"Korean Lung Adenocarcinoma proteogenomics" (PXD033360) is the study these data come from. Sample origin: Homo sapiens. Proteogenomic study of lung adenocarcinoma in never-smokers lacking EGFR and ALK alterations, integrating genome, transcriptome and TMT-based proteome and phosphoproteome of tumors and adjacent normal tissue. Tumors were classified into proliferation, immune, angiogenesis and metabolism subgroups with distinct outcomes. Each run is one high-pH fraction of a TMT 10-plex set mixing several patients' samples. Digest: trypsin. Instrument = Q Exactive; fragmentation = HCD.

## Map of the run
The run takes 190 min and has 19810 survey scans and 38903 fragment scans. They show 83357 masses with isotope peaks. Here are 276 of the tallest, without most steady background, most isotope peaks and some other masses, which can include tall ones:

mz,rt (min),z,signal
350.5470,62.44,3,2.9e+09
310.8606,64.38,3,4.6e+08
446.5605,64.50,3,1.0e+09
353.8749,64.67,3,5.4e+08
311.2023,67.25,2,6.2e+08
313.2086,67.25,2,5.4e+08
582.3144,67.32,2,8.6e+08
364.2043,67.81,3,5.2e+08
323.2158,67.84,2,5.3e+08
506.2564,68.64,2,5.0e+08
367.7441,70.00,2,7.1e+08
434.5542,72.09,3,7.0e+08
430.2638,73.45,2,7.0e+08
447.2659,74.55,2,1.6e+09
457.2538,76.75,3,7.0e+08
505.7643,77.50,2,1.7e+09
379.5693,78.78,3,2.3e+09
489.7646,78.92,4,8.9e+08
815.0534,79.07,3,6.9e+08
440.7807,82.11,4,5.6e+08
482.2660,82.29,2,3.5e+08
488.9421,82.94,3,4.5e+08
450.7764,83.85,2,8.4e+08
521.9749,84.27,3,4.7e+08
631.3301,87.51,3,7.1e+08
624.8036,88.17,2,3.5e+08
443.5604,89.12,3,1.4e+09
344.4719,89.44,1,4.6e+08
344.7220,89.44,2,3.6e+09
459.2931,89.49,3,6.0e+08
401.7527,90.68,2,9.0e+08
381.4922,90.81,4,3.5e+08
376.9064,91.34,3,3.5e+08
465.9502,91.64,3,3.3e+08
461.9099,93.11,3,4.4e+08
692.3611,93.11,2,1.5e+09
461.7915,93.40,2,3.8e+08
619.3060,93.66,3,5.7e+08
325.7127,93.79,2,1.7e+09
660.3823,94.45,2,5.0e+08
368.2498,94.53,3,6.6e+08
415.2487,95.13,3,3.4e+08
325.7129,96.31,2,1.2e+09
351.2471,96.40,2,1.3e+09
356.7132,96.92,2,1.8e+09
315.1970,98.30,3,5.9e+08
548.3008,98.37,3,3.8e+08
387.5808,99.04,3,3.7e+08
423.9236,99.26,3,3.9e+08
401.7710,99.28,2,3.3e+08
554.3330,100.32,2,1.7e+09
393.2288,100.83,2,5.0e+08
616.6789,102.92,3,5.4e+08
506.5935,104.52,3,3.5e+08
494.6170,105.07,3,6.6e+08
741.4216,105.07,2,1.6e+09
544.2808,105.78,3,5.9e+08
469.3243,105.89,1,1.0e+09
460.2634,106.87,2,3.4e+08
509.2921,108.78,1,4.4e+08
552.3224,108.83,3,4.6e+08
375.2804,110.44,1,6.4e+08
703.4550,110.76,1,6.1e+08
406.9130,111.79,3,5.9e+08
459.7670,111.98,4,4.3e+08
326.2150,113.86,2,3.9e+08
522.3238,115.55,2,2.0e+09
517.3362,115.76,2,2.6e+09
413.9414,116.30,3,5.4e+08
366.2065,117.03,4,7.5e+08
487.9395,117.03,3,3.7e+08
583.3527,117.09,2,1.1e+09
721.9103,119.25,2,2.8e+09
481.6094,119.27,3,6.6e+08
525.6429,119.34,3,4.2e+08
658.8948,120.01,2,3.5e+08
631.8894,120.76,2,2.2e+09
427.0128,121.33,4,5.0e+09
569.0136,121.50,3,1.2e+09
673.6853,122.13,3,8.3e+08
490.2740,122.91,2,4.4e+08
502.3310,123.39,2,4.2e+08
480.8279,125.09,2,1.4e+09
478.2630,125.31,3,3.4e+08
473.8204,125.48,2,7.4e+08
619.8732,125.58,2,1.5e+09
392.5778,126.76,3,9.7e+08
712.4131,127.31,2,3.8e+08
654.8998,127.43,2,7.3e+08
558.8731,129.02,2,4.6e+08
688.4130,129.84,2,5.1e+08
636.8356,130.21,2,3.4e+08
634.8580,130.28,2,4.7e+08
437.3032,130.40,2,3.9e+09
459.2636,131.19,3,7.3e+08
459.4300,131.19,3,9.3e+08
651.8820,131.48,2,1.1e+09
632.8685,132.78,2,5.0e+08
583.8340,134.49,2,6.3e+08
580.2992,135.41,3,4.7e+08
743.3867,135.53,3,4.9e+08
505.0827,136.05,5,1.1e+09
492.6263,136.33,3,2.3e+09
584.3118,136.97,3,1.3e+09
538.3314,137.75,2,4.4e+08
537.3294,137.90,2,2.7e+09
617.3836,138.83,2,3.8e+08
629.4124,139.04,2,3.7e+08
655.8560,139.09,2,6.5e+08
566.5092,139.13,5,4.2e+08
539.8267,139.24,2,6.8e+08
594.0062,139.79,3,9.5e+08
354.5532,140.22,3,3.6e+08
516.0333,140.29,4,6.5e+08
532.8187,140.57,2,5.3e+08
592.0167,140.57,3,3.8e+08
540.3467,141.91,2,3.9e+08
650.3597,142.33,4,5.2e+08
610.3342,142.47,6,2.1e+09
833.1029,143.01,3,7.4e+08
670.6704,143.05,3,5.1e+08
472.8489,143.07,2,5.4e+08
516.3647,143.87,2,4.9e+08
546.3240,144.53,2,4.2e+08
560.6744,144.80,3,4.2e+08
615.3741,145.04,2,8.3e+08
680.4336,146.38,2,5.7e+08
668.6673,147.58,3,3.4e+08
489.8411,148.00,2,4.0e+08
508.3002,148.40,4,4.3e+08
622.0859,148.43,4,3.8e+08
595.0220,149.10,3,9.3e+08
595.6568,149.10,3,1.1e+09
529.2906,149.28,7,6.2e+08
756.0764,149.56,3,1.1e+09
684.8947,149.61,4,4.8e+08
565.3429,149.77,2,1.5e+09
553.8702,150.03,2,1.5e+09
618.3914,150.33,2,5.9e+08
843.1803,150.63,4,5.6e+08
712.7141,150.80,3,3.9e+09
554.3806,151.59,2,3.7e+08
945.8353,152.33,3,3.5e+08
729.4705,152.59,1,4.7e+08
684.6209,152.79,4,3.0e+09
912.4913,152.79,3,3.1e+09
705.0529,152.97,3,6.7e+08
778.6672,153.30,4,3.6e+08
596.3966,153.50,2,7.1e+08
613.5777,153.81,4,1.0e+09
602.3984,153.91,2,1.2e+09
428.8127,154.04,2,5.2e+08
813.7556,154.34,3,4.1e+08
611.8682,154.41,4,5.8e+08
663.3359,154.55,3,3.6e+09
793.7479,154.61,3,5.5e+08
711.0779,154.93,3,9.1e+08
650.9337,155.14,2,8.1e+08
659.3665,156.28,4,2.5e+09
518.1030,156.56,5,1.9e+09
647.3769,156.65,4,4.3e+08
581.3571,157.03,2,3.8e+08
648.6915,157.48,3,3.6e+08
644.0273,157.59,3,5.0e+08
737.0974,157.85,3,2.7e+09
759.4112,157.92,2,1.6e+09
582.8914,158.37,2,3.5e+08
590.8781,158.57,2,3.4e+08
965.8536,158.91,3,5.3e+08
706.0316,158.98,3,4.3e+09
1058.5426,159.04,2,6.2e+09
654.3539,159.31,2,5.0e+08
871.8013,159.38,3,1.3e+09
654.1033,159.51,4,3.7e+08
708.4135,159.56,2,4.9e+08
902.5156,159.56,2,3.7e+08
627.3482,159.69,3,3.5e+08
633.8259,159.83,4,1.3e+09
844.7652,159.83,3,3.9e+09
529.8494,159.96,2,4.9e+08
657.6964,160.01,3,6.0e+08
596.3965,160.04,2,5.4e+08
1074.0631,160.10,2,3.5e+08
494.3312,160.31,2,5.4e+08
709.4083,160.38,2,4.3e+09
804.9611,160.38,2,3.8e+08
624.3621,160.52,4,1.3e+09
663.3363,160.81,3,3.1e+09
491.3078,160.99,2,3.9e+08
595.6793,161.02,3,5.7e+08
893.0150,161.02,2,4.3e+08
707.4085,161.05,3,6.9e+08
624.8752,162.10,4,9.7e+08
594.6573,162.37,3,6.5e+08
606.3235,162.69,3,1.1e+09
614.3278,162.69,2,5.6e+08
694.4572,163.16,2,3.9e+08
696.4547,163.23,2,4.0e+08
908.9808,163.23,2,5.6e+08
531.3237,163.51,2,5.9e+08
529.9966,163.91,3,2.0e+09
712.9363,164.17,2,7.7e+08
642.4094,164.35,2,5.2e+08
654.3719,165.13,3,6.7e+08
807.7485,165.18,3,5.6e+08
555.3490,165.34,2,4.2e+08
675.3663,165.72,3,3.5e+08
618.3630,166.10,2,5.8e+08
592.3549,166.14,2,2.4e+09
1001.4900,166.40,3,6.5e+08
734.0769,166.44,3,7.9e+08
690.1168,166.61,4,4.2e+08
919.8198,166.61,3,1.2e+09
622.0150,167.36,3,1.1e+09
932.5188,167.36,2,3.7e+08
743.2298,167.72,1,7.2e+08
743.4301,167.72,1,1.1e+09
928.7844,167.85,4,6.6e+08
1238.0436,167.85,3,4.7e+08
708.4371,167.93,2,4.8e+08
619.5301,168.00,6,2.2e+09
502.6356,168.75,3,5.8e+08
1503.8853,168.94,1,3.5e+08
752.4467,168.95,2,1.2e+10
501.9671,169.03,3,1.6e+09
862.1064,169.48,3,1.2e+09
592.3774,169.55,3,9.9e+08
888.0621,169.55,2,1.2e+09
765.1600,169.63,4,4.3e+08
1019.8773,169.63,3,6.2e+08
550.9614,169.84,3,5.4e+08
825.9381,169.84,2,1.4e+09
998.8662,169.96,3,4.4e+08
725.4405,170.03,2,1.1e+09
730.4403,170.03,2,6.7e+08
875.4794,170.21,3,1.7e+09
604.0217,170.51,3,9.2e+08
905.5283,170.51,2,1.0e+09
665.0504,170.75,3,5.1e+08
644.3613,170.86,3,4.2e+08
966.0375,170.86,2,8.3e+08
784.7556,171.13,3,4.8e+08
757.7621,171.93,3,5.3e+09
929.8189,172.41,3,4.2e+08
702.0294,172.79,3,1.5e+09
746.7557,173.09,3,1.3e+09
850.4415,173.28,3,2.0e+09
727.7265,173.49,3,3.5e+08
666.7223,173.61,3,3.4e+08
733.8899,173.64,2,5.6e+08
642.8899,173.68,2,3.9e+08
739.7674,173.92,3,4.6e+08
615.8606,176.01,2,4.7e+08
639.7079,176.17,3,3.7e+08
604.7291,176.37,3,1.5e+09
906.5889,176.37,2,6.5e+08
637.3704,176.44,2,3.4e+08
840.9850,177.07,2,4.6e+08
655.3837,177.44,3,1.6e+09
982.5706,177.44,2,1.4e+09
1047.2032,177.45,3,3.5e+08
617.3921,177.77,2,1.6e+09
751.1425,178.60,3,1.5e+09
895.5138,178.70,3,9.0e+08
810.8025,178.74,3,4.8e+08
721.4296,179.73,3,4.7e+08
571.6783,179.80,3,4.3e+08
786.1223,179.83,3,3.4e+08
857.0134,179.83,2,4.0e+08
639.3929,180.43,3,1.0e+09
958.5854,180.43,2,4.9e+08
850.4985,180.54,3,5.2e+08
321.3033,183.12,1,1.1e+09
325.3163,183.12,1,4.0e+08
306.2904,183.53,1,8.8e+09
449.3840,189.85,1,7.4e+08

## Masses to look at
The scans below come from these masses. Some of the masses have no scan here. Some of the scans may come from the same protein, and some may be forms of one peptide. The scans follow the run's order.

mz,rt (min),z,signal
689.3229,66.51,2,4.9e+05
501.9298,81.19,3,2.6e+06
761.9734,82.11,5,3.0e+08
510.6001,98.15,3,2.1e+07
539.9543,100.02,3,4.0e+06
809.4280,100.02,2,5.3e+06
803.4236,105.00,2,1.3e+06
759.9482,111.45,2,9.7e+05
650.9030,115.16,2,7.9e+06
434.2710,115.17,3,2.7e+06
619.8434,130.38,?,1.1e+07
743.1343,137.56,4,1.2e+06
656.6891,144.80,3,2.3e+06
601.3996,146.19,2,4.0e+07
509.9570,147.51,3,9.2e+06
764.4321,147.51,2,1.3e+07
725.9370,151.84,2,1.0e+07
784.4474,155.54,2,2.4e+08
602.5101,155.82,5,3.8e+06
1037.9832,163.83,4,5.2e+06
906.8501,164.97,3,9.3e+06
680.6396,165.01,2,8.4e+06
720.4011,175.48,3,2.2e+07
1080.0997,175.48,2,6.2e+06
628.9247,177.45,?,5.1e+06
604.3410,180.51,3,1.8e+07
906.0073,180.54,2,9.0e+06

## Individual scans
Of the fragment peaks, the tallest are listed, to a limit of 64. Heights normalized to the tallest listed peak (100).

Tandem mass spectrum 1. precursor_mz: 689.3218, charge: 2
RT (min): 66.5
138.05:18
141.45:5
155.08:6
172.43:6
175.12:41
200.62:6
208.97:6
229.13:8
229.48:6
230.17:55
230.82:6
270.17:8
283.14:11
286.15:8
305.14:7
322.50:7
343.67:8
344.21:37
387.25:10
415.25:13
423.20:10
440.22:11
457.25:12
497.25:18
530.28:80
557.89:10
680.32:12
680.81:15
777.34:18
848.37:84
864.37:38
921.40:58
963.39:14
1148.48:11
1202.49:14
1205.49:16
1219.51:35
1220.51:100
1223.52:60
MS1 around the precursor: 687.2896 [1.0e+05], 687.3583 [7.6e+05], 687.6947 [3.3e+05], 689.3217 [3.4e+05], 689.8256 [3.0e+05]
Likeliest peptide: [TMT6plex]-NADC[Carbamidomethyl]SSGPGQR 0.99
Protein: Cancer-related nucleoside-triphosphatase (NTPCR, Q9BSD7)
Fragment annotation: y(1) = 175.12; y(4) = 457.25; y(8) = 848.37; y(9) = 963.39; b(1) = 344.21; b(2) = 415.25; b(3) = 530.28; b(5) = 777.34; b(6) = 864.37; b(7) = 921.40; y(2)-NH3 = 286.15; y(4)-NH3 = 440.22; y(5)-NH3 = 497.25; a(2) = 387.25; p-H2O++ = 680.32; p-NH3++ = 680.81; internal GP = 155.08; internal PGQ = 283.14; whole tag = 230.17

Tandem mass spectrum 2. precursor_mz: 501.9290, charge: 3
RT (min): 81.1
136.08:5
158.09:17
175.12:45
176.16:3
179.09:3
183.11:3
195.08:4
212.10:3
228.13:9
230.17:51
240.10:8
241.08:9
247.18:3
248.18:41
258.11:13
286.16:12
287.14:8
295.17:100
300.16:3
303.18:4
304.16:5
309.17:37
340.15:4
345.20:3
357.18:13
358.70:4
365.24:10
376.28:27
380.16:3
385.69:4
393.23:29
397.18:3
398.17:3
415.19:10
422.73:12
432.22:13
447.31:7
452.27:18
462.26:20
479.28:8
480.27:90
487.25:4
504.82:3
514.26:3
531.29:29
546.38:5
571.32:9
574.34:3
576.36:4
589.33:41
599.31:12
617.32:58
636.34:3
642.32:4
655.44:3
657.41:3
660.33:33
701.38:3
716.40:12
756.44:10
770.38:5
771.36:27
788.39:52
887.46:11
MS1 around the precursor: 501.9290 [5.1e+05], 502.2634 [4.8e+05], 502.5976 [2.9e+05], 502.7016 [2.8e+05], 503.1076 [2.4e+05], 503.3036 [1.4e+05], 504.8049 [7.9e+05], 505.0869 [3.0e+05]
Likeliest peptide: [TMT6plex]-YSHVQEVQER 0.99
Protein: Ubiquitin carboxyl-terminal hydrolase 9X (USP9X, Q93008) (or a close relative)
Fragment annotation: y(1) = 175.12; y(2) = 304.16; y(3) = 432.22; y(4) = 531.29; y(5) = 660.33; y(6) = 788.39; y(7) = 887.46; b(1) = 393.23; b(2) = 480.27; b(3) = 617.32; b(3)++ = 309.17; b(4) = 716.40; b(4)++ = 358.70; b(5)++ = 422.73; b(6)++ = 487.25; y(1)-NH3 = 158.09; y(2)-NH3 = 287.14; y(3)-NH3 = 415.19; y(4)-NH3 = 514.26; y(5)-H2O = 642.32; y(6)-H2O = 770.38; y(6)-NH3 = 771.36; y(6)-H2O++ = 385.69; b(2)-H2O = 462.26; b(3)-H2O = 599.31; b(3)-H2O++ = 300.16; a(1) = 365.24; a(2) = 452.27; a(3) = 589.33; internal VQ = 228.13; internal QE-H2O = 240.10; internal QE = 258.11; internal VQE = 357.18; Y immonium = 136.08; whole tag = 230.17

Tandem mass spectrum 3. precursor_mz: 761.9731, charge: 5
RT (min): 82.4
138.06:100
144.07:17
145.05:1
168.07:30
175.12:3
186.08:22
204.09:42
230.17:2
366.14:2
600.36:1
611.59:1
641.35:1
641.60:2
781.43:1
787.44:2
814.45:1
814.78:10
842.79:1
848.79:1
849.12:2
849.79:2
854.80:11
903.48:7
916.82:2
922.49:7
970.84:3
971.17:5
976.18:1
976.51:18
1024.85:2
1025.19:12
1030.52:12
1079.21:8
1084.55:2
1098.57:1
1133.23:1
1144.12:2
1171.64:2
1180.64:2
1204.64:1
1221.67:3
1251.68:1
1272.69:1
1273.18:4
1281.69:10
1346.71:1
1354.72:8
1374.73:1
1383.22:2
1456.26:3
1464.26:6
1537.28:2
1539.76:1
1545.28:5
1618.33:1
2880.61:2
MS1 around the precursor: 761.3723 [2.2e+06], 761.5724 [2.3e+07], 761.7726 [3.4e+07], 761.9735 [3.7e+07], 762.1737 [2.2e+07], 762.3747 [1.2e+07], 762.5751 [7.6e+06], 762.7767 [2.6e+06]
Likeliest peptide: unidentified

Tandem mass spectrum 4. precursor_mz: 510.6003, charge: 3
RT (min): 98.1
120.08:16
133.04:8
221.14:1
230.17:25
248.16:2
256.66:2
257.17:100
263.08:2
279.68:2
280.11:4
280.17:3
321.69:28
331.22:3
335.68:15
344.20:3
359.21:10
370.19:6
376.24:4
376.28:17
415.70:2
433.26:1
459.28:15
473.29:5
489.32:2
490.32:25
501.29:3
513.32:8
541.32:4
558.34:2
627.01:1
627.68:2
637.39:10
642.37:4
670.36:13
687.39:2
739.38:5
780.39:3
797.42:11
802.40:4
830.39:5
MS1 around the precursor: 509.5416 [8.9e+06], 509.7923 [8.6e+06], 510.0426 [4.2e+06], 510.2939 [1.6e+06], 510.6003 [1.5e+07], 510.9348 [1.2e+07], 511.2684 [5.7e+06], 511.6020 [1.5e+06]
Likeliest peptide: [TMT6plex]-M[Oxidation]GC[Carbamidomethyl]SSSALNK[TMT6plex] via the M+1 peak 0.15 or [TMT6plex]-QDMTPGGGPGARR via the M+1 peak 0.10
More than one sequence is compatible with the scan.
Fragment annotation under the best match: y(1) = 376.28; y(2) = 490.32; y(2)-NH3 = 473.29; C(cam) immonium = 133.04; whole tag = 230.17

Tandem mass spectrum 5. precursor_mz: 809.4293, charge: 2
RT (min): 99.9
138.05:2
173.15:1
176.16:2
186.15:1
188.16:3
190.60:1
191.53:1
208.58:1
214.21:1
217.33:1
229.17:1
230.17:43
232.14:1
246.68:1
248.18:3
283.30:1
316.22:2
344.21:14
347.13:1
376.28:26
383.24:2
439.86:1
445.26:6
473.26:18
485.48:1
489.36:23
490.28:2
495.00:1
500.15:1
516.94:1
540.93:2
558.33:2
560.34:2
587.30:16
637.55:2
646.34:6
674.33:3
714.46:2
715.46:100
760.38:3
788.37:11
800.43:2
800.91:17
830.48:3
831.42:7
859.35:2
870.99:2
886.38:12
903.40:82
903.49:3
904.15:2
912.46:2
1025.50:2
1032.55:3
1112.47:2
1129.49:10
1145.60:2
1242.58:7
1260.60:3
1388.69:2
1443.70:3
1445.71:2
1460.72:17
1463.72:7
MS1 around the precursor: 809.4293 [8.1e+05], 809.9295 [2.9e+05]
Likeliest peptide: [TMT6plex]-NENSNDPELK[TMT6plex] 0.99
Protein: DnaJ homolog subfamily C member 10 (DNAJC10, Q8IXB1)
Fragment annotation: y(1) = 376.28; y(2) = 489.36; y(4) = 715.46; y(5) = 830.48; y(8) = 1145.60; b(1) = 344.21; b(2) = 473.26; b(3) = 587.30; b(4) = 674.33; b(5) = 788.37; b(6) = 903.40; b(8) = 1129.49; b(9) = 1242.58; b(6)-NH3 = 886.38; b(8)-NH3 = 1112.47; a(1) = 316.22; a(2) = 445.26; a(4) = 646.34; a(5) = 760.38; p-H2O++ = 800.43; p-NH3++ = 800.91; whole tag = 230.17

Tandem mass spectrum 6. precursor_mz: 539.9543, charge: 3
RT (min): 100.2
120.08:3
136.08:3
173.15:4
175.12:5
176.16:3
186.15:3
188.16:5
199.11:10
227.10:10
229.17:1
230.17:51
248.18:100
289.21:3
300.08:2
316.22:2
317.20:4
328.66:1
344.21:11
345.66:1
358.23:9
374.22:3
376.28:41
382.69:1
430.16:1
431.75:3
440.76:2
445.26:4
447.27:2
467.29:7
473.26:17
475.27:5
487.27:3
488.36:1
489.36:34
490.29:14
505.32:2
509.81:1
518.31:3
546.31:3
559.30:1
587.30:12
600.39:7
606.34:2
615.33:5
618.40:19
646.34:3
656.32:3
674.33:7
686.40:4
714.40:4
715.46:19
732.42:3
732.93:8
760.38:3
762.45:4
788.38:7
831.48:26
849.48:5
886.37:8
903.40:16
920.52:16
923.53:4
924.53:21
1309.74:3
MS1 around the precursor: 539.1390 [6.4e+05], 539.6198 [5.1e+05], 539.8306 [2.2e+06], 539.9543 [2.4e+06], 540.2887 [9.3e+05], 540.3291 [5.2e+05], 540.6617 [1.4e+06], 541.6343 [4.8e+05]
The same neutral mass as scan 5, at another charge and at about the same time. Recurring here: scan 5's b(2), b(3), b(4), b(5), b(6), y(1), y(2) and y(4).
Likeliest peptide: [TMT6plex]-NENSNDPELK[TMT6plex] 0.99
Protein: DnaJ homolog subfamily C member 10 (DNAJC10, Q8IXB1)
Fragment annotation: y(1) = 376.28; y(2) = 489.36; y(3) = 618.40; y(4) = 715.46; y(4)++ = 358.23; b(1) = 344.21; b(2) = 473.26; b(3) = 587.30; b(4) = 674.33; b(5) = 788.38; b(6) = 903.40; y(3)-H2O = 600.39; b(4)-H2O = 656.32; b(6)-NH3 = 886.37; a(1) = 316.22; a(2) = 445.26; a(3) = 559.30; a(4) = 646.34; a(5) = 760.38; whole tag = 230.17

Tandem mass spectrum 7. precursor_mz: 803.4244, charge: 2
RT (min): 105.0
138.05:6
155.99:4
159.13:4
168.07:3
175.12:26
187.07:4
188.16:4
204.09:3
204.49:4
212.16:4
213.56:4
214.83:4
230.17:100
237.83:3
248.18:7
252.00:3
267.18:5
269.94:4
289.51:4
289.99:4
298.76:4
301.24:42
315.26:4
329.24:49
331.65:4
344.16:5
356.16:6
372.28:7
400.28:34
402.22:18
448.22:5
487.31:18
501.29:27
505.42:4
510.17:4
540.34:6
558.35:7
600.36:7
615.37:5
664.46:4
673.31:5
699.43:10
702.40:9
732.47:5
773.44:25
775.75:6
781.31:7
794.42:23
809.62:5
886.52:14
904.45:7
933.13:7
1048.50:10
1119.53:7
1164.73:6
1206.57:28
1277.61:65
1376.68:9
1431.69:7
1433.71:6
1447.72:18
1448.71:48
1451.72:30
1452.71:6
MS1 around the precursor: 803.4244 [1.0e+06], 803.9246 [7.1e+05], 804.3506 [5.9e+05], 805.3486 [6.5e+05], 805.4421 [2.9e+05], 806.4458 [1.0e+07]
Likeliest peptide: [TMT6plex]-VASAGSAISNASGER 0.99
Protein: E3 ubiquitin-protein ligase MIB1 (MIB1, Q86YT6)
Fragment annotation: y(1) = 175.12; y(4) = 448.22; y(9) = 904.45; y(11) = 1048.50; y(12) = 1119.53; y(13) = 1206.57; y(14) = 1277.61; b(1) = 329.24; b(2) = 400.28; b(3) = 487.31; b(4) = 558.35; b(5) = 615.37; b(6) = 702.40; b(7) = 773.44; b(8) = 886.52; y(3)-NH3 = 344.16; b(4)-H2O = 540.34; a(1) = 301.24; a(2) = 372.28; p-H2O++ = 794.42; internal GE = 187.07; whole tag = 230.17

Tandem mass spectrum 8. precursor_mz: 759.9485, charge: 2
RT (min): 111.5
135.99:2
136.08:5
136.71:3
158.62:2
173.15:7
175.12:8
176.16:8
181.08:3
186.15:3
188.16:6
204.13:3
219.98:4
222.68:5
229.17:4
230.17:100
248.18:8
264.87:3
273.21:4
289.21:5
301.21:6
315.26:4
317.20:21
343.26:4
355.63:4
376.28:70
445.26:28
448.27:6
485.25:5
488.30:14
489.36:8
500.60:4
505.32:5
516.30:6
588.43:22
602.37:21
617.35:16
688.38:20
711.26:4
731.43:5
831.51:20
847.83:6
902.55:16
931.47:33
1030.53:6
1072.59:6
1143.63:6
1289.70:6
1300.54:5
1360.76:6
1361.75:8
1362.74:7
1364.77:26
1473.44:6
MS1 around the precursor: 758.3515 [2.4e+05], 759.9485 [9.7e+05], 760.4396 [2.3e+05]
Likeliest peptide: [TMT6plex]-SQATAAGDVIK[TMT6plex] 0.99
Protein: Cytochrome b-c1 complex subunit 2, mitochondrial (UQCRC2, P22695)
Fragment annotation: y(1) = 376.28; y(2) = 489.36; y(3) = 588.43; y(6) = 831.51; y(7) = 902.55; b(1) = 317.20; b(2) = 445.26; b(3) = 516.30; b(4) = 617.35; b(5) = 688.38; b(8) = 931.47; b(9) = 1030.53; b(10) = 1143.63; a(1) = 289.21; a(3) = 488.30; whole tag = 230.17

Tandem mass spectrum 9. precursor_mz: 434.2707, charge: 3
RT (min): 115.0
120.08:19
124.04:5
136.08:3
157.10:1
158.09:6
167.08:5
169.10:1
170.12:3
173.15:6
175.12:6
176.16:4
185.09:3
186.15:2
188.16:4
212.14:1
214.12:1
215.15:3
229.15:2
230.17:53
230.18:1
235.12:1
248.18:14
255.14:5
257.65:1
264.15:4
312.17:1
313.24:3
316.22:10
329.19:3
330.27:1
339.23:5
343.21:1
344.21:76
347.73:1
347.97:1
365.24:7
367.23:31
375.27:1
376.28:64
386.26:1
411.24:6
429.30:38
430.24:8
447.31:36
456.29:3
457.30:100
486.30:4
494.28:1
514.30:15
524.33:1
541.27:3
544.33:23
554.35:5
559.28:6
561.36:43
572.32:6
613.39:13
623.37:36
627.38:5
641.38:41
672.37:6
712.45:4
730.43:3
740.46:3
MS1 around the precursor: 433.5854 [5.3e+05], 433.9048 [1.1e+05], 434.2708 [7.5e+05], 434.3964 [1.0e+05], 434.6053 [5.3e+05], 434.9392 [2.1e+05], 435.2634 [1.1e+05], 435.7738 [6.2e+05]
Likeliest peptide: [TMT6plex]-NIPSVNAK[TMT6plex] 0.99
Protein: Large ribosomal subunit protein uL30m (MRPL30, Q8TCC3)
Fragment annotation: y(1) = 376.28; y(2) = 447.31; y(3) = 561.36; b(1) = 344.21; b(2) = 457.30; b(3) = 554.35; b(4) = 641.38; b(5) = 740.46; y(3)-NH3 = 544.33; y(5)-NH3 = 730.43; b(4)-H2O = 623.37; a(1) = 316.22; a(2) = 429.30; a(4) = 613.39; a(5) = 712.45; internal PS-CO = 157.10; internal PS-H2O = 167.08; internal PS = 185.09; internal VN = 214.12; whole tag = 230.17

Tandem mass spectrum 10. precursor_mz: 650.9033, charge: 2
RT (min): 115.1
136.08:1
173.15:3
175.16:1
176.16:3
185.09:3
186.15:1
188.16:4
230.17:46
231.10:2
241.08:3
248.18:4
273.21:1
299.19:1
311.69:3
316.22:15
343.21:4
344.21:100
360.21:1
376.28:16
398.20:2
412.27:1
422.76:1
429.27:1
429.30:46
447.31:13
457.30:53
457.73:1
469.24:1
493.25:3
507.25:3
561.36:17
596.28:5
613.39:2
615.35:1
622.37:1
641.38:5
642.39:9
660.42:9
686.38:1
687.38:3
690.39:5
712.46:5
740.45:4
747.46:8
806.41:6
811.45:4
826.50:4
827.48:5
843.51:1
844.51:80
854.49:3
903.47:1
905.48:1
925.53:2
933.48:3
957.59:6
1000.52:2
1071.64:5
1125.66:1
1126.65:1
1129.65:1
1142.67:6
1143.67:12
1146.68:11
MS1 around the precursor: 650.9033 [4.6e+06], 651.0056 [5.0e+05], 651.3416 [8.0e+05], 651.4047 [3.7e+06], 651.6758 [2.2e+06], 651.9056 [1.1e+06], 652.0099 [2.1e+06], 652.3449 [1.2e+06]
The same neutral mass as scan 9, in a different charge state and at about the same time. Shared peaks include scan 9's b(1), b(2), b(4), b(5), y(1), y(2) and y(3).
Likeliest peptide: [TMT6plex]-NIPSVNAK[TMT6plex] 0.99
Protein: Large ribosomal subunit protein uL30m (MRPL30, Q8TCC3)
Fragment annotation: y(1) = 376.28; y(2) = 447.31; y(3) = 561.36; y(4) = 660.42; y(5) = 747.46; y(6) = 844.51; y(6)++ = 422.76; y(7) = 957.59; b(1) = 344.21; b(2) = 457.30; b(4) = 641.38; b(5) = 740.45; b(6) = 854.49; b(7) = 925.53; y(6)-H2O = 826.50; y(6)-NH3 = 827.48; a(1) = 316.22; a(2) = 429.30; a(4) = 613.39; a(5) = 712.46; p-NH3++ = 642.39; internal PS = 185.09; internal PSVN = 398.20; internal PSVNA = 469.24; whole tag = 230.17

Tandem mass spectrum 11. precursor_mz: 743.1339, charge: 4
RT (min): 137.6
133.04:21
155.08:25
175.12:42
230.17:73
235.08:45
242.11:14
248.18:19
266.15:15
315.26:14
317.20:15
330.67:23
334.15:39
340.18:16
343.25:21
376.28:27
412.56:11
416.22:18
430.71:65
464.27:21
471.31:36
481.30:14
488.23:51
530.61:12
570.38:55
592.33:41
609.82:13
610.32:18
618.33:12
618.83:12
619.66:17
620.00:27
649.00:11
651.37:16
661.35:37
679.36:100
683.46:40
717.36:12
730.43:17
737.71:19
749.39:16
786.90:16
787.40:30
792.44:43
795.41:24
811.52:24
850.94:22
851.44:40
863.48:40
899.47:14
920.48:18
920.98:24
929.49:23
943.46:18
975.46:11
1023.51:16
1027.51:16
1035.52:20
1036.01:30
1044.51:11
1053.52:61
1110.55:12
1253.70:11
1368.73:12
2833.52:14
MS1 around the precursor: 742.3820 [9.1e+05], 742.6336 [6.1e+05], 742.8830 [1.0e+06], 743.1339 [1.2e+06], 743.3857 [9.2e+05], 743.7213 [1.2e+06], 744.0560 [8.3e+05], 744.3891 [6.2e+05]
Likeliest peptide: [TMT6plex]-SFQSLAC[Carbamidomethyl]SPGLPAADRLSYSGRPGSR via the M+3 peak 0.90
Protein: PDZ and LIM domain protein 2 (PDLIM2, Q96JY6)
Fragment annotation: y(1) = 175.12; y(4) = 416.22; y(11)++ = 618.33; y(11)+++ = 412.56; y(15)++ = 795.41; y(15)+++ = 530.61; y(18)+++ = 619.66; b(1) = 317.20; b(2) = 464.27; b(3) = 592.33; b(4) = 679.36; b(5) = 792.44; b(6) = 863.48; b(7) = 1023.51; b(8) = 1110.55; y(11)-NH3++ = 609.82; y(15)-NH3++ = 786.90; y(18)-NH3++ = 920.48; b(4)-H2O = 661.35; a(4) = 651.37; internal SPG = 242.11; C(cam) immonium = 133.04; whole tag = 230.17; y(11)-NH3++ 13C = 610.32; y(11)++ 13C = 618.83; y(18)+++ 13C = 620.00; y(15)-NH3++ 13C = 787.40; y(18)-NH3++ 13C = 920.98

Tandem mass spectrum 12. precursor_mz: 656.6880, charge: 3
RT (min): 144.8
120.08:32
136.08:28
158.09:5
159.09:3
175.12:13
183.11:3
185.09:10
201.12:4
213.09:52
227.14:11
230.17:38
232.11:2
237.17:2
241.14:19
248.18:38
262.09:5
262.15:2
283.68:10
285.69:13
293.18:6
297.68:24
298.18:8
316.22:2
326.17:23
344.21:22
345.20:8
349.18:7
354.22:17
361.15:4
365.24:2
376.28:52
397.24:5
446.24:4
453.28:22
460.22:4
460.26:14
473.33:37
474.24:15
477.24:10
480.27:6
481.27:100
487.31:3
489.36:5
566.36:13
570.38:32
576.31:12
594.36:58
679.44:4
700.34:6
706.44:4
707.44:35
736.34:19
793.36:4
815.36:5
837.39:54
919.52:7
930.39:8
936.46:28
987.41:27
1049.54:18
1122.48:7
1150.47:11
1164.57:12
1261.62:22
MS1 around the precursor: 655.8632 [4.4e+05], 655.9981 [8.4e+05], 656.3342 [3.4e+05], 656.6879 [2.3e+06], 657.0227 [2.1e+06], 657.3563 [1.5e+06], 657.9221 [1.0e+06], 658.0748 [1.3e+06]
Likeliest peptide: [TMT6plex]-NHLLPDIVTC[Carbamidomethyl]VQSSR 0.99
Protein: Cancer-related nucleoside-triphosphatase (NTPCR, Q9BSD7)
Fragment annotation: y(1) = 175.12; y(2) = 262.15; y(3) = 349.18; y(4) = 477.24; y(5) = 576.31; y(6) = 736.34; y(7) = 837.39; y(8) = 936.46; y(9) = 1049.54; y(10) = 1164.57; y(11) = 1261.62; b(1) = 344.21; b(2) = 481.27; b(2)++ = 241.14; b(3) = 594.36; b(3)++ = 297.68; b(4) = 707.44; b(4)++ = 354.22; b(6) = 919.52; b(6)++ = 460.26; y(1)-NH3 = 158.09; y(4)-NH3 = 460.22; a(1) = 316.22; a(2) = 453.28; a(3) = 566.36; a(4) = 679.44; internal VT-H2O = 183.11; internal PD-CO = 185.09; internal VT = 201.12; internal PD = 213.09; internal TC[Carbamidomethyl] = 262.09; internal LPD = 326.17; internal VTC[Carbamidomethyl] = 361.15; internal IVTC[Carbamidomethyl] = 474.24; whole tag = 230.17

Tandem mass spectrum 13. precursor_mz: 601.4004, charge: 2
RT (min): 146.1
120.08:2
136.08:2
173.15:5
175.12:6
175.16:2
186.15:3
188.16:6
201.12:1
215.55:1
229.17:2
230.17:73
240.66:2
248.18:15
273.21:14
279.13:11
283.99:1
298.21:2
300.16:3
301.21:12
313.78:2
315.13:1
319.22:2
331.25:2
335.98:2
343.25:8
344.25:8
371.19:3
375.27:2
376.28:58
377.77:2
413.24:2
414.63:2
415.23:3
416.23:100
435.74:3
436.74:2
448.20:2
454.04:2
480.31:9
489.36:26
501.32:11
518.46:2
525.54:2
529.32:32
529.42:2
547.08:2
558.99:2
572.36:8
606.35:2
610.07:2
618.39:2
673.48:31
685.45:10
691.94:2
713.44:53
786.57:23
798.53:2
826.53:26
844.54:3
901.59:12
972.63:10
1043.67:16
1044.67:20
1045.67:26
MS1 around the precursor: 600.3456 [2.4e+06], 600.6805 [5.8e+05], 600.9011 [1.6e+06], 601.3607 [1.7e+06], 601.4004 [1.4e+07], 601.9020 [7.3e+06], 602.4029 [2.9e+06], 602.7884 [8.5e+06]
Likeliest peptide: [TMT6plex]-ADIALIK[TMT6plex] 0.45 or [TMT6plex]-ADIAILK[TMT6plex] 0.25 or [TMT6plex]-ADIALLK[TMT6plex] 0.25
The sequence fits with Ile and with Leu.
Protein: Serine protease HTRA1 (HTRA1, Q92743) (or a close relative)
Fragment annotation under the best match: y(1) = 376.28; y(2) = 489.36; y(4) = 673.48; y(5) = 786.57; y(6) = 901.59; b(1) = 301.21; b(2) = 416.23; b(3) = 529.32; b(5) = 713.44; b(6) = 826.53; a(1) = 273.21; a(3) = 501.32; a(5) = 685.45; a(6) = 798.53; internal IAL = 298.21; internal DIA = 300.16; internal DIAL = 413.24; whole tag = 230.17

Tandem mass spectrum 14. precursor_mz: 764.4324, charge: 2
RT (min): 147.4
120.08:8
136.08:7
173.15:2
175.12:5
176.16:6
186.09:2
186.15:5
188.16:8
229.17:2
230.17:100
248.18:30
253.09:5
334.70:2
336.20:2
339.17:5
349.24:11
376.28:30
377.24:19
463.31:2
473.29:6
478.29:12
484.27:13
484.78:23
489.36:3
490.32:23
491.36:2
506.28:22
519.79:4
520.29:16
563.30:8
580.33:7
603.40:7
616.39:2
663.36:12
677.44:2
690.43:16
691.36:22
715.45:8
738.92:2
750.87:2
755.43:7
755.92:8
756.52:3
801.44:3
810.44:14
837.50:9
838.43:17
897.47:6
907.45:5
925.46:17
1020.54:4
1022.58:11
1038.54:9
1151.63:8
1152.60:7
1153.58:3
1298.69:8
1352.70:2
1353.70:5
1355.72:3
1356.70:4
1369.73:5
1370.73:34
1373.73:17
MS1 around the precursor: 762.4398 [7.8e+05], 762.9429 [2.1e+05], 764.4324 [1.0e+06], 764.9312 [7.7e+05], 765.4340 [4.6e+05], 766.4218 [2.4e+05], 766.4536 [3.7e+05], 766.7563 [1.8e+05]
Likeliest peptide: [TMT6plex]-FEGQFSINK[TMT6plex] 0.99
Protein: Endoplasmic reticulum-Golgi intermediate compartment protein 1 (ERGIC1, Q969X5)
Fragment annotation: y(1) = 376.28; y(2) = 490.32; y(3) = 603.40; y(4) = 690.43; y(5) = 837.50; y(7) = 1022.58; y(8) = 1151.63; b(1) = 377.24; b(2) = 506.28; b(3) = 563.30; b(4) = 691.36; b(5) = 838.43; b(6) = 925.46; b(7) = 1038.54; y(2)-NH3 = 473.29; b(6)-H2O = 907.45; b(7)-H2O = 1020.54; a(1) = 349.24; a(2) = 478.29; a(4) = 663.36; a(5) = 810.44; a(6) = 897.47; p-H2O++ = 755.43; p-NH3++ = 755.92; internal GQ = 186.09; F immonium = 120.08; whole tag = 230.17

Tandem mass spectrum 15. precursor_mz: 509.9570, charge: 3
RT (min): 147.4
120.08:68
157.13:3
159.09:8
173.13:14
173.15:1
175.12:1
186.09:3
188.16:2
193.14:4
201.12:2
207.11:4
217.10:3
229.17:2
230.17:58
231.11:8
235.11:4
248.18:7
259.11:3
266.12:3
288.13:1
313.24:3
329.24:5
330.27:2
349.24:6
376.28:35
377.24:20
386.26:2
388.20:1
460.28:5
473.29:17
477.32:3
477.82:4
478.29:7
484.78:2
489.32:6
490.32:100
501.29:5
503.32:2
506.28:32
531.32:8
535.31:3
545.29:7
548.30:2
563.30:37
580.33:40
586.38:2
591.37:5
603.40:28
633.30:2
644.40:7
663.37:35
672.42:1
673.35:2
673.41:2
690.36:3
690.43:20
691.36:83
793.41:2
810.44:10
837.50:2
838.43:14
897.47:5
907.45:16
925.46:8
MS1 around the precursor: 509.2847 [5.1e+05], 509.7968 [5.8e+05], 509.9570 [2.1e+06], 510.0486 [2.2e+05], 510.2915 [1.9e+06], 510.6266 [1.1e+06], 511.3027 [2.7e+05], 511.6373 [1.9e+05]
The same neutral mass as scan 14, in a different charge state and at about the same time. The peaks in common include scan 14's b(4), b(5), b(6), y(1), y(2), y(3), y(4) and y(5).
Likeliest peptide: [TMT6plex]-FEGQFSINK[TMT6plex] 0.99
Protein: Endoplasmic reticulum-Golgi intermediate compartment protein 1 (ERGIC1, Q969X5)
Fragment annotation: y(1) = 376.28; y(2) = 490.32; y(3) = 603.40; y(4) = 690.43; y(5) = 837.50; b(1) = 377.24; b(2) = 506.28; b(3) = 563.30; b(4) = 691.36; b(5) = 838.43; b(6) = 925.46; y(2)-NH3 = 473.29; y(3)-NH3 = 586.38; y(4)-H2O = 672.42; y(4)-NH3 = 673.41; b(3)-H2O = 545.29; b(4)-H2O = 673.35; b(6)-H2O = 907.45; a(1) = 349.24; a(2) = 478.29; a(3) = 535.31; a(4) = 663.37; a(5) = 810.44; a(6) = 897.47; internal SI-CO = 173.13; internal GQ = 186.09; internal SI = 201.12; internal FS-CO = 207.11; internal FS-H2O = 217.10; internal FS = 235.11; F immonium = 120.08; whole tag = 230.17

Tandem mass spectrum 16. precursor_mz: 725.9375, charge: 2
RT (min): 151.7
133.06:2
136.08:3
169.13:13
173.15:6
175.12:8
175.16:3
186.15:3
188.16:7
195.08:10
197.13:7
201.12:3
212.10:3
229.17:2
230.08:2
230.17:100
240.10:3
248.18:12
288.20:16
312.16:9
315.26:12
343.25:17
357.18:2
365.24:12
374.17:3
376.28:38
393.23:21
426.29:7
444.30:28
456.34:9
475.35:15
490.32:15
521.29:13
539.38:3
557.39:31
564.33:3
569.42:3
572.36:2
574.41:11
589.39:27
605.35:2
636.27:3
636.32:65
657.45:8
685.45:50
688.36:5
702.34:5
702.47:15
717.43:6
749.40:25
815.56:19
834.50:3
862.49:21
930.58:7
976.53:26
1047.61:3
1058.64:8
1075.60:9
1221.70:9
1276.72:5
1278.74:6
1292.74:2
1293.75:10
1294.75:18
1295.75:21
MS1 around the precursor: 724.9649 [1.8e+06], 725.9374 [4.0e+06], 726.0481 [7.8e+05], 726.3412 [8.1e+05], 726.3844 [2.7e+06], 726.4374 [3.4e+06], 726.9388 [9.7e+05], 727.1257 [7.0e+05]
Likeliest peptide: [TMT6plex]-DLFGSLNVK[TMT6plex] 0.90
Protein: Lipid transferase CIDEB (CIDEB, Q9UHD4)
Fragment annotation: y(1) = 376.28; y(2) = 475.35; y(3) = 589.39; y(4) = 702.47; b(3) = 605.35; b(5) = 749.40; b(6) = 862.49; b(7) = 976.53; b(8) = 1075.60; y(3)-NH3 = 572.36; y(4)-NH3 = 685.45; a(6) = 834.50; a(8) = 1047.61; p-NH3++ = 717.43; whole tag = 230.17

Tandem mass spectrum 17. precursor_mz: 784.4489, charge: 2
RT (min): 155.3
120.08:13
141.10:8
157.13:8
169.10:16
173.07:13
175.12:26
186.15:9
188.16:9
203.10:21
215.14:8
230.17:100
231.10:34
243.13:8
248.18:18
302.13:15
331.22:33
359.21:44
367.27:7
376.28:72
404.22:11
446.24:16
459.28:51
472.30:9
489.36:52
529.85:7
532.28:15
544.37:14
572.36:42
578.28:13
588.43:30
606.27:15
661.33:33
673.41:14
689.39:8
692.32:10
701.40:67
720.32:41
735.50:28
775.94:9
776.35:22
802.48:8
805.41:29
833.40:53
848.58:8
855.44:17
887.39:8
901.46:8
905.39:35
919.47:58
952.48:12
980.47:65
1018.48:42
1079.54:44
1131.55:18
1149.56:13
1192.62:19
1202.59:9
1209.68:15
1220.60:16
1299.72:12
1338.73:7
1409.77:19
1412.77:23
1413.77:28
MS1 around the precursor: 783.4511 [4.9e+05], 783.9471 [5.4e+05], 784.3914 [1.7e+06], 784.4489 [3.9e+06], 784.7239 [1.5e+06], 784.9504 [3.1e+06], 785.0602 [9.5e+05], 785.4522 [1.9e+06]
Likeliest peptide: [TMT6plex]-ESC[Carbamidomethyl]NLFVLK[TMT6plex] 0.99
Protein: 72 kDa type IV collagenase (MMP2, P08253)
Fragment annotation: y(1) = 376.28; y(2) = 489.36; y(3) = 588.43; y(4) = 735.50; y(5) = 848.58; y(8) = 1209.68; b(1) = 359.21; b(2) = 446.24; b(3) = 606.27; b(4) = 720.32; b(5) = 833.40; b(6) = 980.47; b(7) = 1079.54; b(8) = 1192.62; a(1) = 331.22; a(3) = 578.28; a(4) = 692.32; a(5) = 805.41; a(6) = 952.48; p-NH3++ = 775.94; F immonium = 120.08; whole tag = 230.17

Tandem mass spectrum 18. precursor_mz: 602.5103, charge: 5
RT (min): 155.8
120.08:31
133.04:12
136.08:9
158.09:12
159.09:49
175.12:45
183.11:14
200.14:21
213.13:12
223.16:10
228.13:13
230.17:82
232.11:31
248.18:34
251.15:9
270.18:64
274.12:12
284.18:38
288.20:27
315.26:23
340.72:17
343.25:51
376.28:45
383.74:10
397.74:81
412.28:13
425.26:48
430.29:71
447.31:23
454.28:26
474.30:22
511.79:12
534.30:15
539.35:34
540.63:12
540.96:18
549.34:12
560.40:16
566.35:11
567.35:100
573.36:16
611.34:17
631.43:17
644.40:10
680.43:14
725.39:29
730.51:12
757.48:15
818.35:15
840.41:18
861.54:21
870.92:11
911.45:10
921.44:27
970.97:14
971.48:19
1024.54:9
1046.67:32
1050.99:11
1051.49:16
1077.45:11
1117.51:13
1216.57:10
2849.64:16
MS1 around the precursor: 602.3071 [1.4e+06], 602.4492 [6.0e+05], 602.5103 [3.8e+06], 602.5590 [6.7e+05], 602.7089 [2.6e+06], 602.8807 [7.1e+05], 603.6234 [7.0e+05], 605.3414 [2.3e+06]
Likeliest peptide: [TMT6plex]-LSHLNLC[Carbamidomethyl]VTNAMREDLADNWHIR via the M+1 peak 0.99
Protein: Chitobiosyldiphosphodolichol beta-mannosyltransferase (ALG1, Q9BT22)
Fragment annotation: y(1) = 175.12; y(2) = 288.20; y(3) = 425.26; y(3)++ = 213.13; y(4) = 611.34; y(5) = 725.39; y(6) = 840.41; y(7) = 911.45; y(8) = 1024.54; y(14)++ = 870.92; y(15)++ = 921.44; y(16)++ = 970.97; y(17)++ = 1050.99; b(1) = 343.25; b(2) = 430.29; b(3) = 567.35; b(3)++ = 284.18; b(4) = 680.43; b(4)++ = 340.72; b(5)++ = 397.74; b(6)++ = 454.28; b(7)++ = 534.30; y(1)-NH3 = 158.09; b(2)-H2O = 412.28; b(3)-H2O = 549.34; a(1) = 315.26; a(3) = 539.35; internal LN-CO = 200.14; internal HL-CO = 223.16; internal LN = 228.13; internal HL = 251.15; internal LC[Carbamidomethyl] = 274.12; C(cam) immonium = 133.04; W immonium = 159.09; whole tag = 230.17; y(16)++ 13C = 971.48; y(17)++ 13C = 1051.49

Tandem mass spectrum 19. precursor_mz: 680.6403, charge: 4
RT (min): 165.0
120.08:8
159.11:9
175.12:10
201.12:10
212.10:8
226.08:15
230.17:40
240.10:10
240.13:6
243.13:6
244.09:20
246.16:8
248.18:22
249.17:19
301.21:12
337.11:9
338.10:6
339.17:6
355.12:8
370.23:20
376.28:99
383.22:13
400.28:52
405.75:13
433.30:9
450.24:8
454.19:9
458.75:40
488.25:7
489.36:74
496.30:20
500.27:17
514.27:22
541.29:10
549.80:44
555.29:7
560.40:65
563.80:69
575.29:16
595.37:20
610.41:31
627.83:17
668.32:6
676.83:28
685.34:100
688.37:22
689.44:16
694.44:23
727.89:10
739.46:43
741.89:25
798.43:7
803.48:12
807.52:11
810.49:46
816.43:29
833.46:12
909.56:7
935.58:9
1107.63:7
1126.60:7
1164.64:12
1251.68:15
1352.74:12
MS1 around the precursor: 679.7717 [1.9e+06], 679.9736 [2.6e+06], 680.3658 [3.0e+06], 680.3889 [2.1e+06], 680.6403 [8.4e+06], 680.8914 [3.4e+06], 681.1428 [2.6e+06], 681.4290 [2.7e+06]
Likeliest peptide: [TMT6plex]-AVPLEAVTGLSVTSGGDQLVVLHAR via the M+1 peak 0.99
Protein: Unconventional myosin-Ig (MYO1G, B0I1T2)
Fragment annotation: y(1) = 175.12; y(2) = 246.16; y(3) = 383.22; y(4) = 496.30; y(5) = 595.37; y(6) = 694.44; y(7) = 807.52; y(8) = 935.58; y(10) = 1107.63; y(11) = 1164.64; y(12) = 1251.68; y(13) = 1352.74; b(1) = 301.21; b(2) = 400.28; b(4) = 610.41; b(5) = 739.46; b(6) = 810.49; b(7) = 909.56; whole tag = 230.17

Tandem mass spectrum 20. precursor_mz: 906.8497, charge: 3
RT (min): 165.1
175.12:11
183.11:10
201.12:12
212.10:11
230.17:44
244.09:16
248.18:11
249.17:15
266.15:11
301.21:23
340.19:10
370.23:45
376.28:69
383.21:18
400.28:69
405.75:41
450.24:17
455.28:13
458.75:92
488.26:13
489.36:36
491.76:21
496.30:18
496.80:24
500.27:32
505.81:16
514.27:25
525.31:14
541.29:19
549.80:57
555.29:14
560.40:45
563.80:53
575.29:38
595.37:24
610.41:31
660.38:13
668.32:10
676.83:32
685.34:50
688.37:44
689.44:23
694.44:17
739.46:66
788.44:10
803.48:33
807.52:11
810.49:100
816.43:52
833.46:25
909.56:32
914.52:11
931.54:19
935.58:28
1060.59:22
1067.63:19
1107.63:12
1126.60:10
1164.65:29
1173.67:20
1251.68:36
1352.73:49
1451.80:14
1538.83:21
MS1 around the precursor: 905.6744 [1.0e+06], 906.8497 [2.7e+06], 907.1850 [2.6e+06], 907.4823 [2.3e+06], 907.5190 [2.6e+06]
Likeliest peptide: [TMT6plex]-AVPLEAVTGLSVTSGGDQLVVLHAR 0.99
Protein: Unconventional myosin-Ig (MYO1G, B0I1T2)
Fragment annotation: y(1) = 175.12; y(3) = 383.21; y(4) = 496.30; y(5) = 595.37; y(6) = 694.44; y(7) = 807.52; y(8) = 935.58; y(10) = 1107.63; y(11) = 1164.65; y(12) = 1251.68; y(13) = 1352.73; y(14) = 1451.80; y(15) = 1538.83; b(1) = 301.21; b(2) = 400.28; b(4) = 610.41; b(5) = 739.46; b(6) = 810.49; b(7) = 909.56; b(9) = 1067.63; internal PLE = 340.19; whole tag = 230.17

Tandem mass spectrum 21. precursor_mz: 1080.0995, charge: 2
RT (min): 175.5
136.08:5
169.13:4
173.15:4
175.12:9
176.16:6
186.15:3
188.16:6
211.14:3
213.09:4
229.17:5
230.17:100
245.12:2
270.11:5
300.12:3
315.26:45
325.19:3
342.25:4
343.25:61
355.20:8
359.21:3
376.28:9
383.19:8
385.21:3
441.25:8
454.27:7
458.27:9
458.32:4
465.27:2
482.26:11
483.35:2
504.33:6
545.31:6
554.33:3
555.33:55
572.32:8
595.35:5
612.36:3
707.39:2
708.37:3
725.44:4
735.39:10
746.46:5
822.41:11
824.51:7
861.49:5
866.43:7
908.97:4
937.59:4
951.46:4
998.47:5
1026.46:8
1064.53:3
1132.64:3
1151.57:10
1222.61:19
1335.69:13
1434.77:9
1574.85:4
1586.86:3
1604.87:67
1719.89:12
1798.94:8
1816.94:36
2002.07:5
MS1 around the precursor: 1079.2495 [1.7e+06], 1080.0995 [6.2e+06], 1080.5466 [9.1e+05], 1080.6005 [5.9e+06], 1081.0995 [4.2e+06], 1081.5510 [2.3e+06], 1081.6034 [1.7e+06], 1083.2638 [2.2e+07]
Likeliest peptide: [TMT6plex]-LPN[Deamidated]GLVIASLENYSPVSR 0.99
Protein: Cytochrome b-c1 complex subunit 2, mitochondrial (UQCRC2, P22695)
Fragment annotation: y(1) = 175.12; y(4) = 458.27; y(5) = 545.31; y(6) = 708.37; y(7) = 822.41; y(8) = 951.46; y(9) = 1064.53; y(10) = 1151.57; y(11) = 1222.61; y(12) = 1335.69; y(13) = 1434.77; y(15) = 1604.87; y(16) = 1719.89; y(17) = 1816.94; y(17)++ = 908.97; b(1) = 343.25; b(3) = 555.33; b(4) = 612.36; b(5) = 725.44; b(6) = 824.51; b(7) = 937.59; y(2)-NH3 = 245.12; y(4)-NH3 = 441.25; y(15)-H2O = 1586.86; y(17)-H2O = 1798.94; a(1) = 315.26; internal PN[Deamidated] = 213.09; internal PN[Deamidated]G = 270.11; internal PN[Deamidated]GL = 383.19; internal N[Deamidated]GLV = 385.21; internal PN[Deamidated]GLV = 482.26; internal PN[Deamidated]GLVI = 595.35; Y immonium = 136.08; whole tag = 230.17

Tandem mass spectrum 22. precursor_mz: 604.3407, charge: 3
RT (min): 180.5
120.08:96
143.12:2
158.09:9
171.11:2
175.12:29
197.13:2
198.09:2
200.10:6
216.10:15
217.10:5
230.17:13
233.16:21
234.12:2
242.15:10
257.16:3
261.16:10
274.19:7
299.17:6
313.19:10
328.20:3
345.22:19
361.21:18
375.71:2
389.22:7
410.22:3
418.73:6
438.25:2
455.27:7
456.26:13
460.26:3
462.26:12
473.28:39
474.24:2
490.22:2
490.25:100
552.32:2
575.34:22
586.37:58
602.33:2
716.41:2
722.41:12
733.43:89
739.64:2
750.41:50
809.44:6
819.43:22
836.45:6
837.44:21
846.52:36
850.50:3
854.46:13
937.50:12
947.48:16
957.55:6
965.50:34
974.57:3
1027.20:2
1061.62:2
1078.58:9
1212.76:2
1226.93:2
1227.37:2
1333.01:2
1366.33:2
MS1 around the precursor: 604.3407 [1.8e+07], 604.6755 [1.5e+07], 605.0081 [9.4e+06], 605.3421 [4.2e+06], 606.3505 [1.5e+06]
Likeliest peptide: [TMT6plex]-MELFSQLFIQAVR 0.99
Protein: Cancer-related nucleoside-triphosphatase (NTPCR, Q9BSD7)
Fragment annotation: y(1) = 175.12; y(2) = 274.19; y(3) = 345.22; y(4) = 473.28; y(5) = 586.37; y(6) = 733.43; y(7) = 846.52; y(8) = 974.57; y(9) = 1061.62; b(1) = 361.21; b(2) = 490.25; b(4) = 750.41; b(5) = 837.44; b(6) = 965.50; b(7) = 1078.58; y(1)-NH3 = 158.09; y(2)-NH3 = 257.16; y(3)-NH3 = 328.20; y(4)-H2O = 455.27; y(4)-NH3 = 456.26; y(6)-NH3 = 716.41; y(8)-NH3 = 957.55; b(5)-H2O = 819.43; b(6)-H2O = 947.48; a(2) = 462.26; a(3) = 575.34; a(4) = 722.41; a(5) = 809.44; a(6) = 937.50; internal AV-CO = 143.12; internal AV = 171.11; internal SQ-H2O = 198.09; internal QA = 200.10; internal SQ = 216.10; internal LF-CO = 233.16; internal QL = 242.15; internal LF = 261.16; internal QAV = 299.17; internal IQA = 313.19; internal QLF = 389.22; internal FIQA = 460.26; F immonium = 120.08; whole tag = 230.17

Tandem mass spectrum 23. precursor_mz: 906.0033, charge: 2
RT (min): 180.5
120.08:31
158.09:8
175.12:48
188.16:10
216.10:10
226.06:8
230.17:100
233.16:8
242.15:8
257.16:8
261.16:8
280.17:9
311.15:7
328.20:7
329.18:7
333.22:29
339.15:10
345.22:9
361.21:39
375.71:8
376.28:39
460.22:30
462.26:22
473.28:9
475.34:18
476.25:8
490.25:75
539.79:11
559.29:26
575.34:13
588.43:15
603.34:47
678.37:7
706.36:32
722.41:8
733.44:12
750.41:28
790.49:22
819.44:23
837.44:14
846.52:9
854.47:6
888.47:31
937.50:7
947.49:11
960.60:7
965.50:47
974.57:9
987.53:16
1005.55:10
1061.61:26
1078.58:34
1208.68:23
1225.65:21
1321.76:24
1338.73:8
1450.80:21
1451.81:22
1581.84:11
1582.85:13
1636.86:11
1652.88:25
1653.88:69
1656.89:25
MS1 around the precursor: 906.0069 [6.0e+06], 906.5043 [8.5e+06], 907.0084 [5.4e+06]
The same neutral mass as scan 22, in a different charge state and at about the same time. Shared peaks include that scan's b(7), y(1), y(3), y(4), y(6), y(7), y(8) and y(9).
Likeliest peptide: [TMT6plex]-MELFSQLFIQAVR 0.90
Protein: Cancer-related nucleoside-triphosphatase (NTPCR, Q9BSD7)
Fragment annotation: y(1) = 175.12; y(3) = 345.22; y(4) = 473.28; y(6) = 733.44; y(7) = 846.52; y(8) = 974.57; y(9) = 1061.61; y(10) = 1208.68; y(11) = 1321.76; y(12) = 1450.80; b(1) = 361.21; b(2) = 490.25; b(3) = 603.34; b(4) = 750.41; b(5) = 837.44; b(6) = 965.50; b(7) = 1078.58; b(8) = 1225.65; b(9) = 1338.73; y(1)-NH3 = 158.09; y(2)-NH3 = 257.16; y(3)-NH3 = 328.20; b(6)-H2O = 947.49; a(1) = 333.22; a(2) = 462.26; a(3) = 575.34; a(4) = 722.41; a(6) = 937.50; internal SQ = 216.10; internal LF-CO = 233.16; internal QL = 242.15; internal LF = 261.16; internal SQL = 329.18; internal LFSQ = 476.25; F immonium = 120.08; whole tag = 230.17; y(12) 13C = 1451.81

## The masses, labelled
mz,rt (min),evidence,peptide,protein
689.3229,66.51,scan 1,[TMT6plex]-NADC[Carbamidomethyl]SSGPGQR,NTPCR
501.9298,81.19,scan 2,[TMT6plex]-YSHVQEVQER,USP9X (or a close relative)
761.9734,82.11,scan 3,unknown,-
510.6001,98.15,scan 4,[TMT6plex]-M[Oxidation]GC[Carbamidomethyl]SSSALNK[TMT6plex] via the M+1 peak (only a guess),-
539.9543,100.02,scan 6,[TMT6plex]-NENSNDPELK[TMT6plex],DNAJC10
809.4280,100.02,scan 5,[TMT6plex]-NENSNDPELK[TMT6plex],DNAJC10
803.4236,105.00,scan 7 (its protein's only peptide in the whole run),[TMT6plex]-VASAGSAISNASGER,MIB1 (rests on one peptide)
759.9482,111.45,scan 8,[TMT6plex]-SQATAAGDVIK[TMT6plex],UQCRC2
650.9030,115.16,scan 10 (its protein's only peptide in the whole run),[TMT6plex]-NIPSVNAK[TMT6plex],MRPL30 (rests on one peptide)
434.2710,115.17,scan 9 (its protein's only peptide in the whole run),[TMT6plex]-NIPSVNAK[TMT6plex],MRPL30 (rests on one peptide)
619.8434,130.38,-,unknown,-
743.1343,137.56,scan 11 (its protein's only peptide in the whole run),[TMT6plex]-SFQSLAC[Carbamidomethyl]SPGLPAADRLSYSGRPGSR via the M+3 peak,PDLIM2 (rests on one peptide)
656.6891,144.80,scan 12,[TMT6plex]-NHLLPDIVTC[Carbamidomethyl]VQSSR,NTPCR
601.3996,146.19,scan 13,[TMT6plex]-ADIALIK[TMT6plex] (I or L uncertain),HTRA1 (or a close relative)
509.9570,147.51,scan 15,[TMT6plex]-FEGQFSINK[TMT6plex],ERGIC1
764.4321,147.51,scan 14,[TMT6plex]-FEGQFSINK[TMT6plex],ERGIC1
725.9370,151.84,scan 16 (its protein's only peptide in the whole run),[TMT6plex]-DLFGSLNVK[TMT6plex],CIDEB (rests on one peptide)
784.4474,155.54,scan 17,[TMT6plex]-ESC[Carbamidomethyl]NLFVLK[TMT6plex],MMP2
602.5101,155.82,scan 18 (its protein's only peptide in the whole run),[TMT6plex]-LSHLNLC[Carbamidomethyl]VTNAMREDLADNWHIR via the M+1 peak,ALG1 (rests on one peptide)
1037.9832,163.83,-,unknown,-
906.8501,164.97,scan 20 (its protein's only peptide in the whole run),[TMT6plex]-AVPLEAVTGLSVTSGGDQLVVLHAR,MYO1G (rests on one peptide)
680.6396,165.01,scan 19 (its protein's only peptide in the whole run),[TMT6plex]-AVPLEAVTGLSVTSGGDQLVVLHAR via the M+1 peak,MYO1G (rests on one peptide)
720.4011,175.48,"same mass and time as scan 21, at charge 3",[TMT6plex]-LPN[Deamidated]GLVIASLENYSPVSR,UQCRC2
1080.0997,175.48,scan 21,[TMT6plex]-LPN[Deamidated]GLVIASLENYSPVSR,UQCRC2
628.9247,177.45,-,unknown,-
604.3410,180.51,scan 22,[TMT6plex]-MELFSQLFIQAVR,NTPCR
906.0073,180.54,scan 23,[TMT6plex]-MELFSQLFIQAVR,NTPCR

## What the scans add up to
- Scans 1, 12, 22 and 23: 3 peptides of Cancer-related nucleoside-triphosphatase (NTPCR, Q9BSD7). These scans cover residues 98-108, 118-130 and 175-189 of its 190 residues.
- Scans 8 and 21: 2 peptides of Cytochrome b-c1 complex subunit 2, mitochondrial (UQCRC2, P22695). These scans cover residues 43-60 and 342-352 of its 453 residues.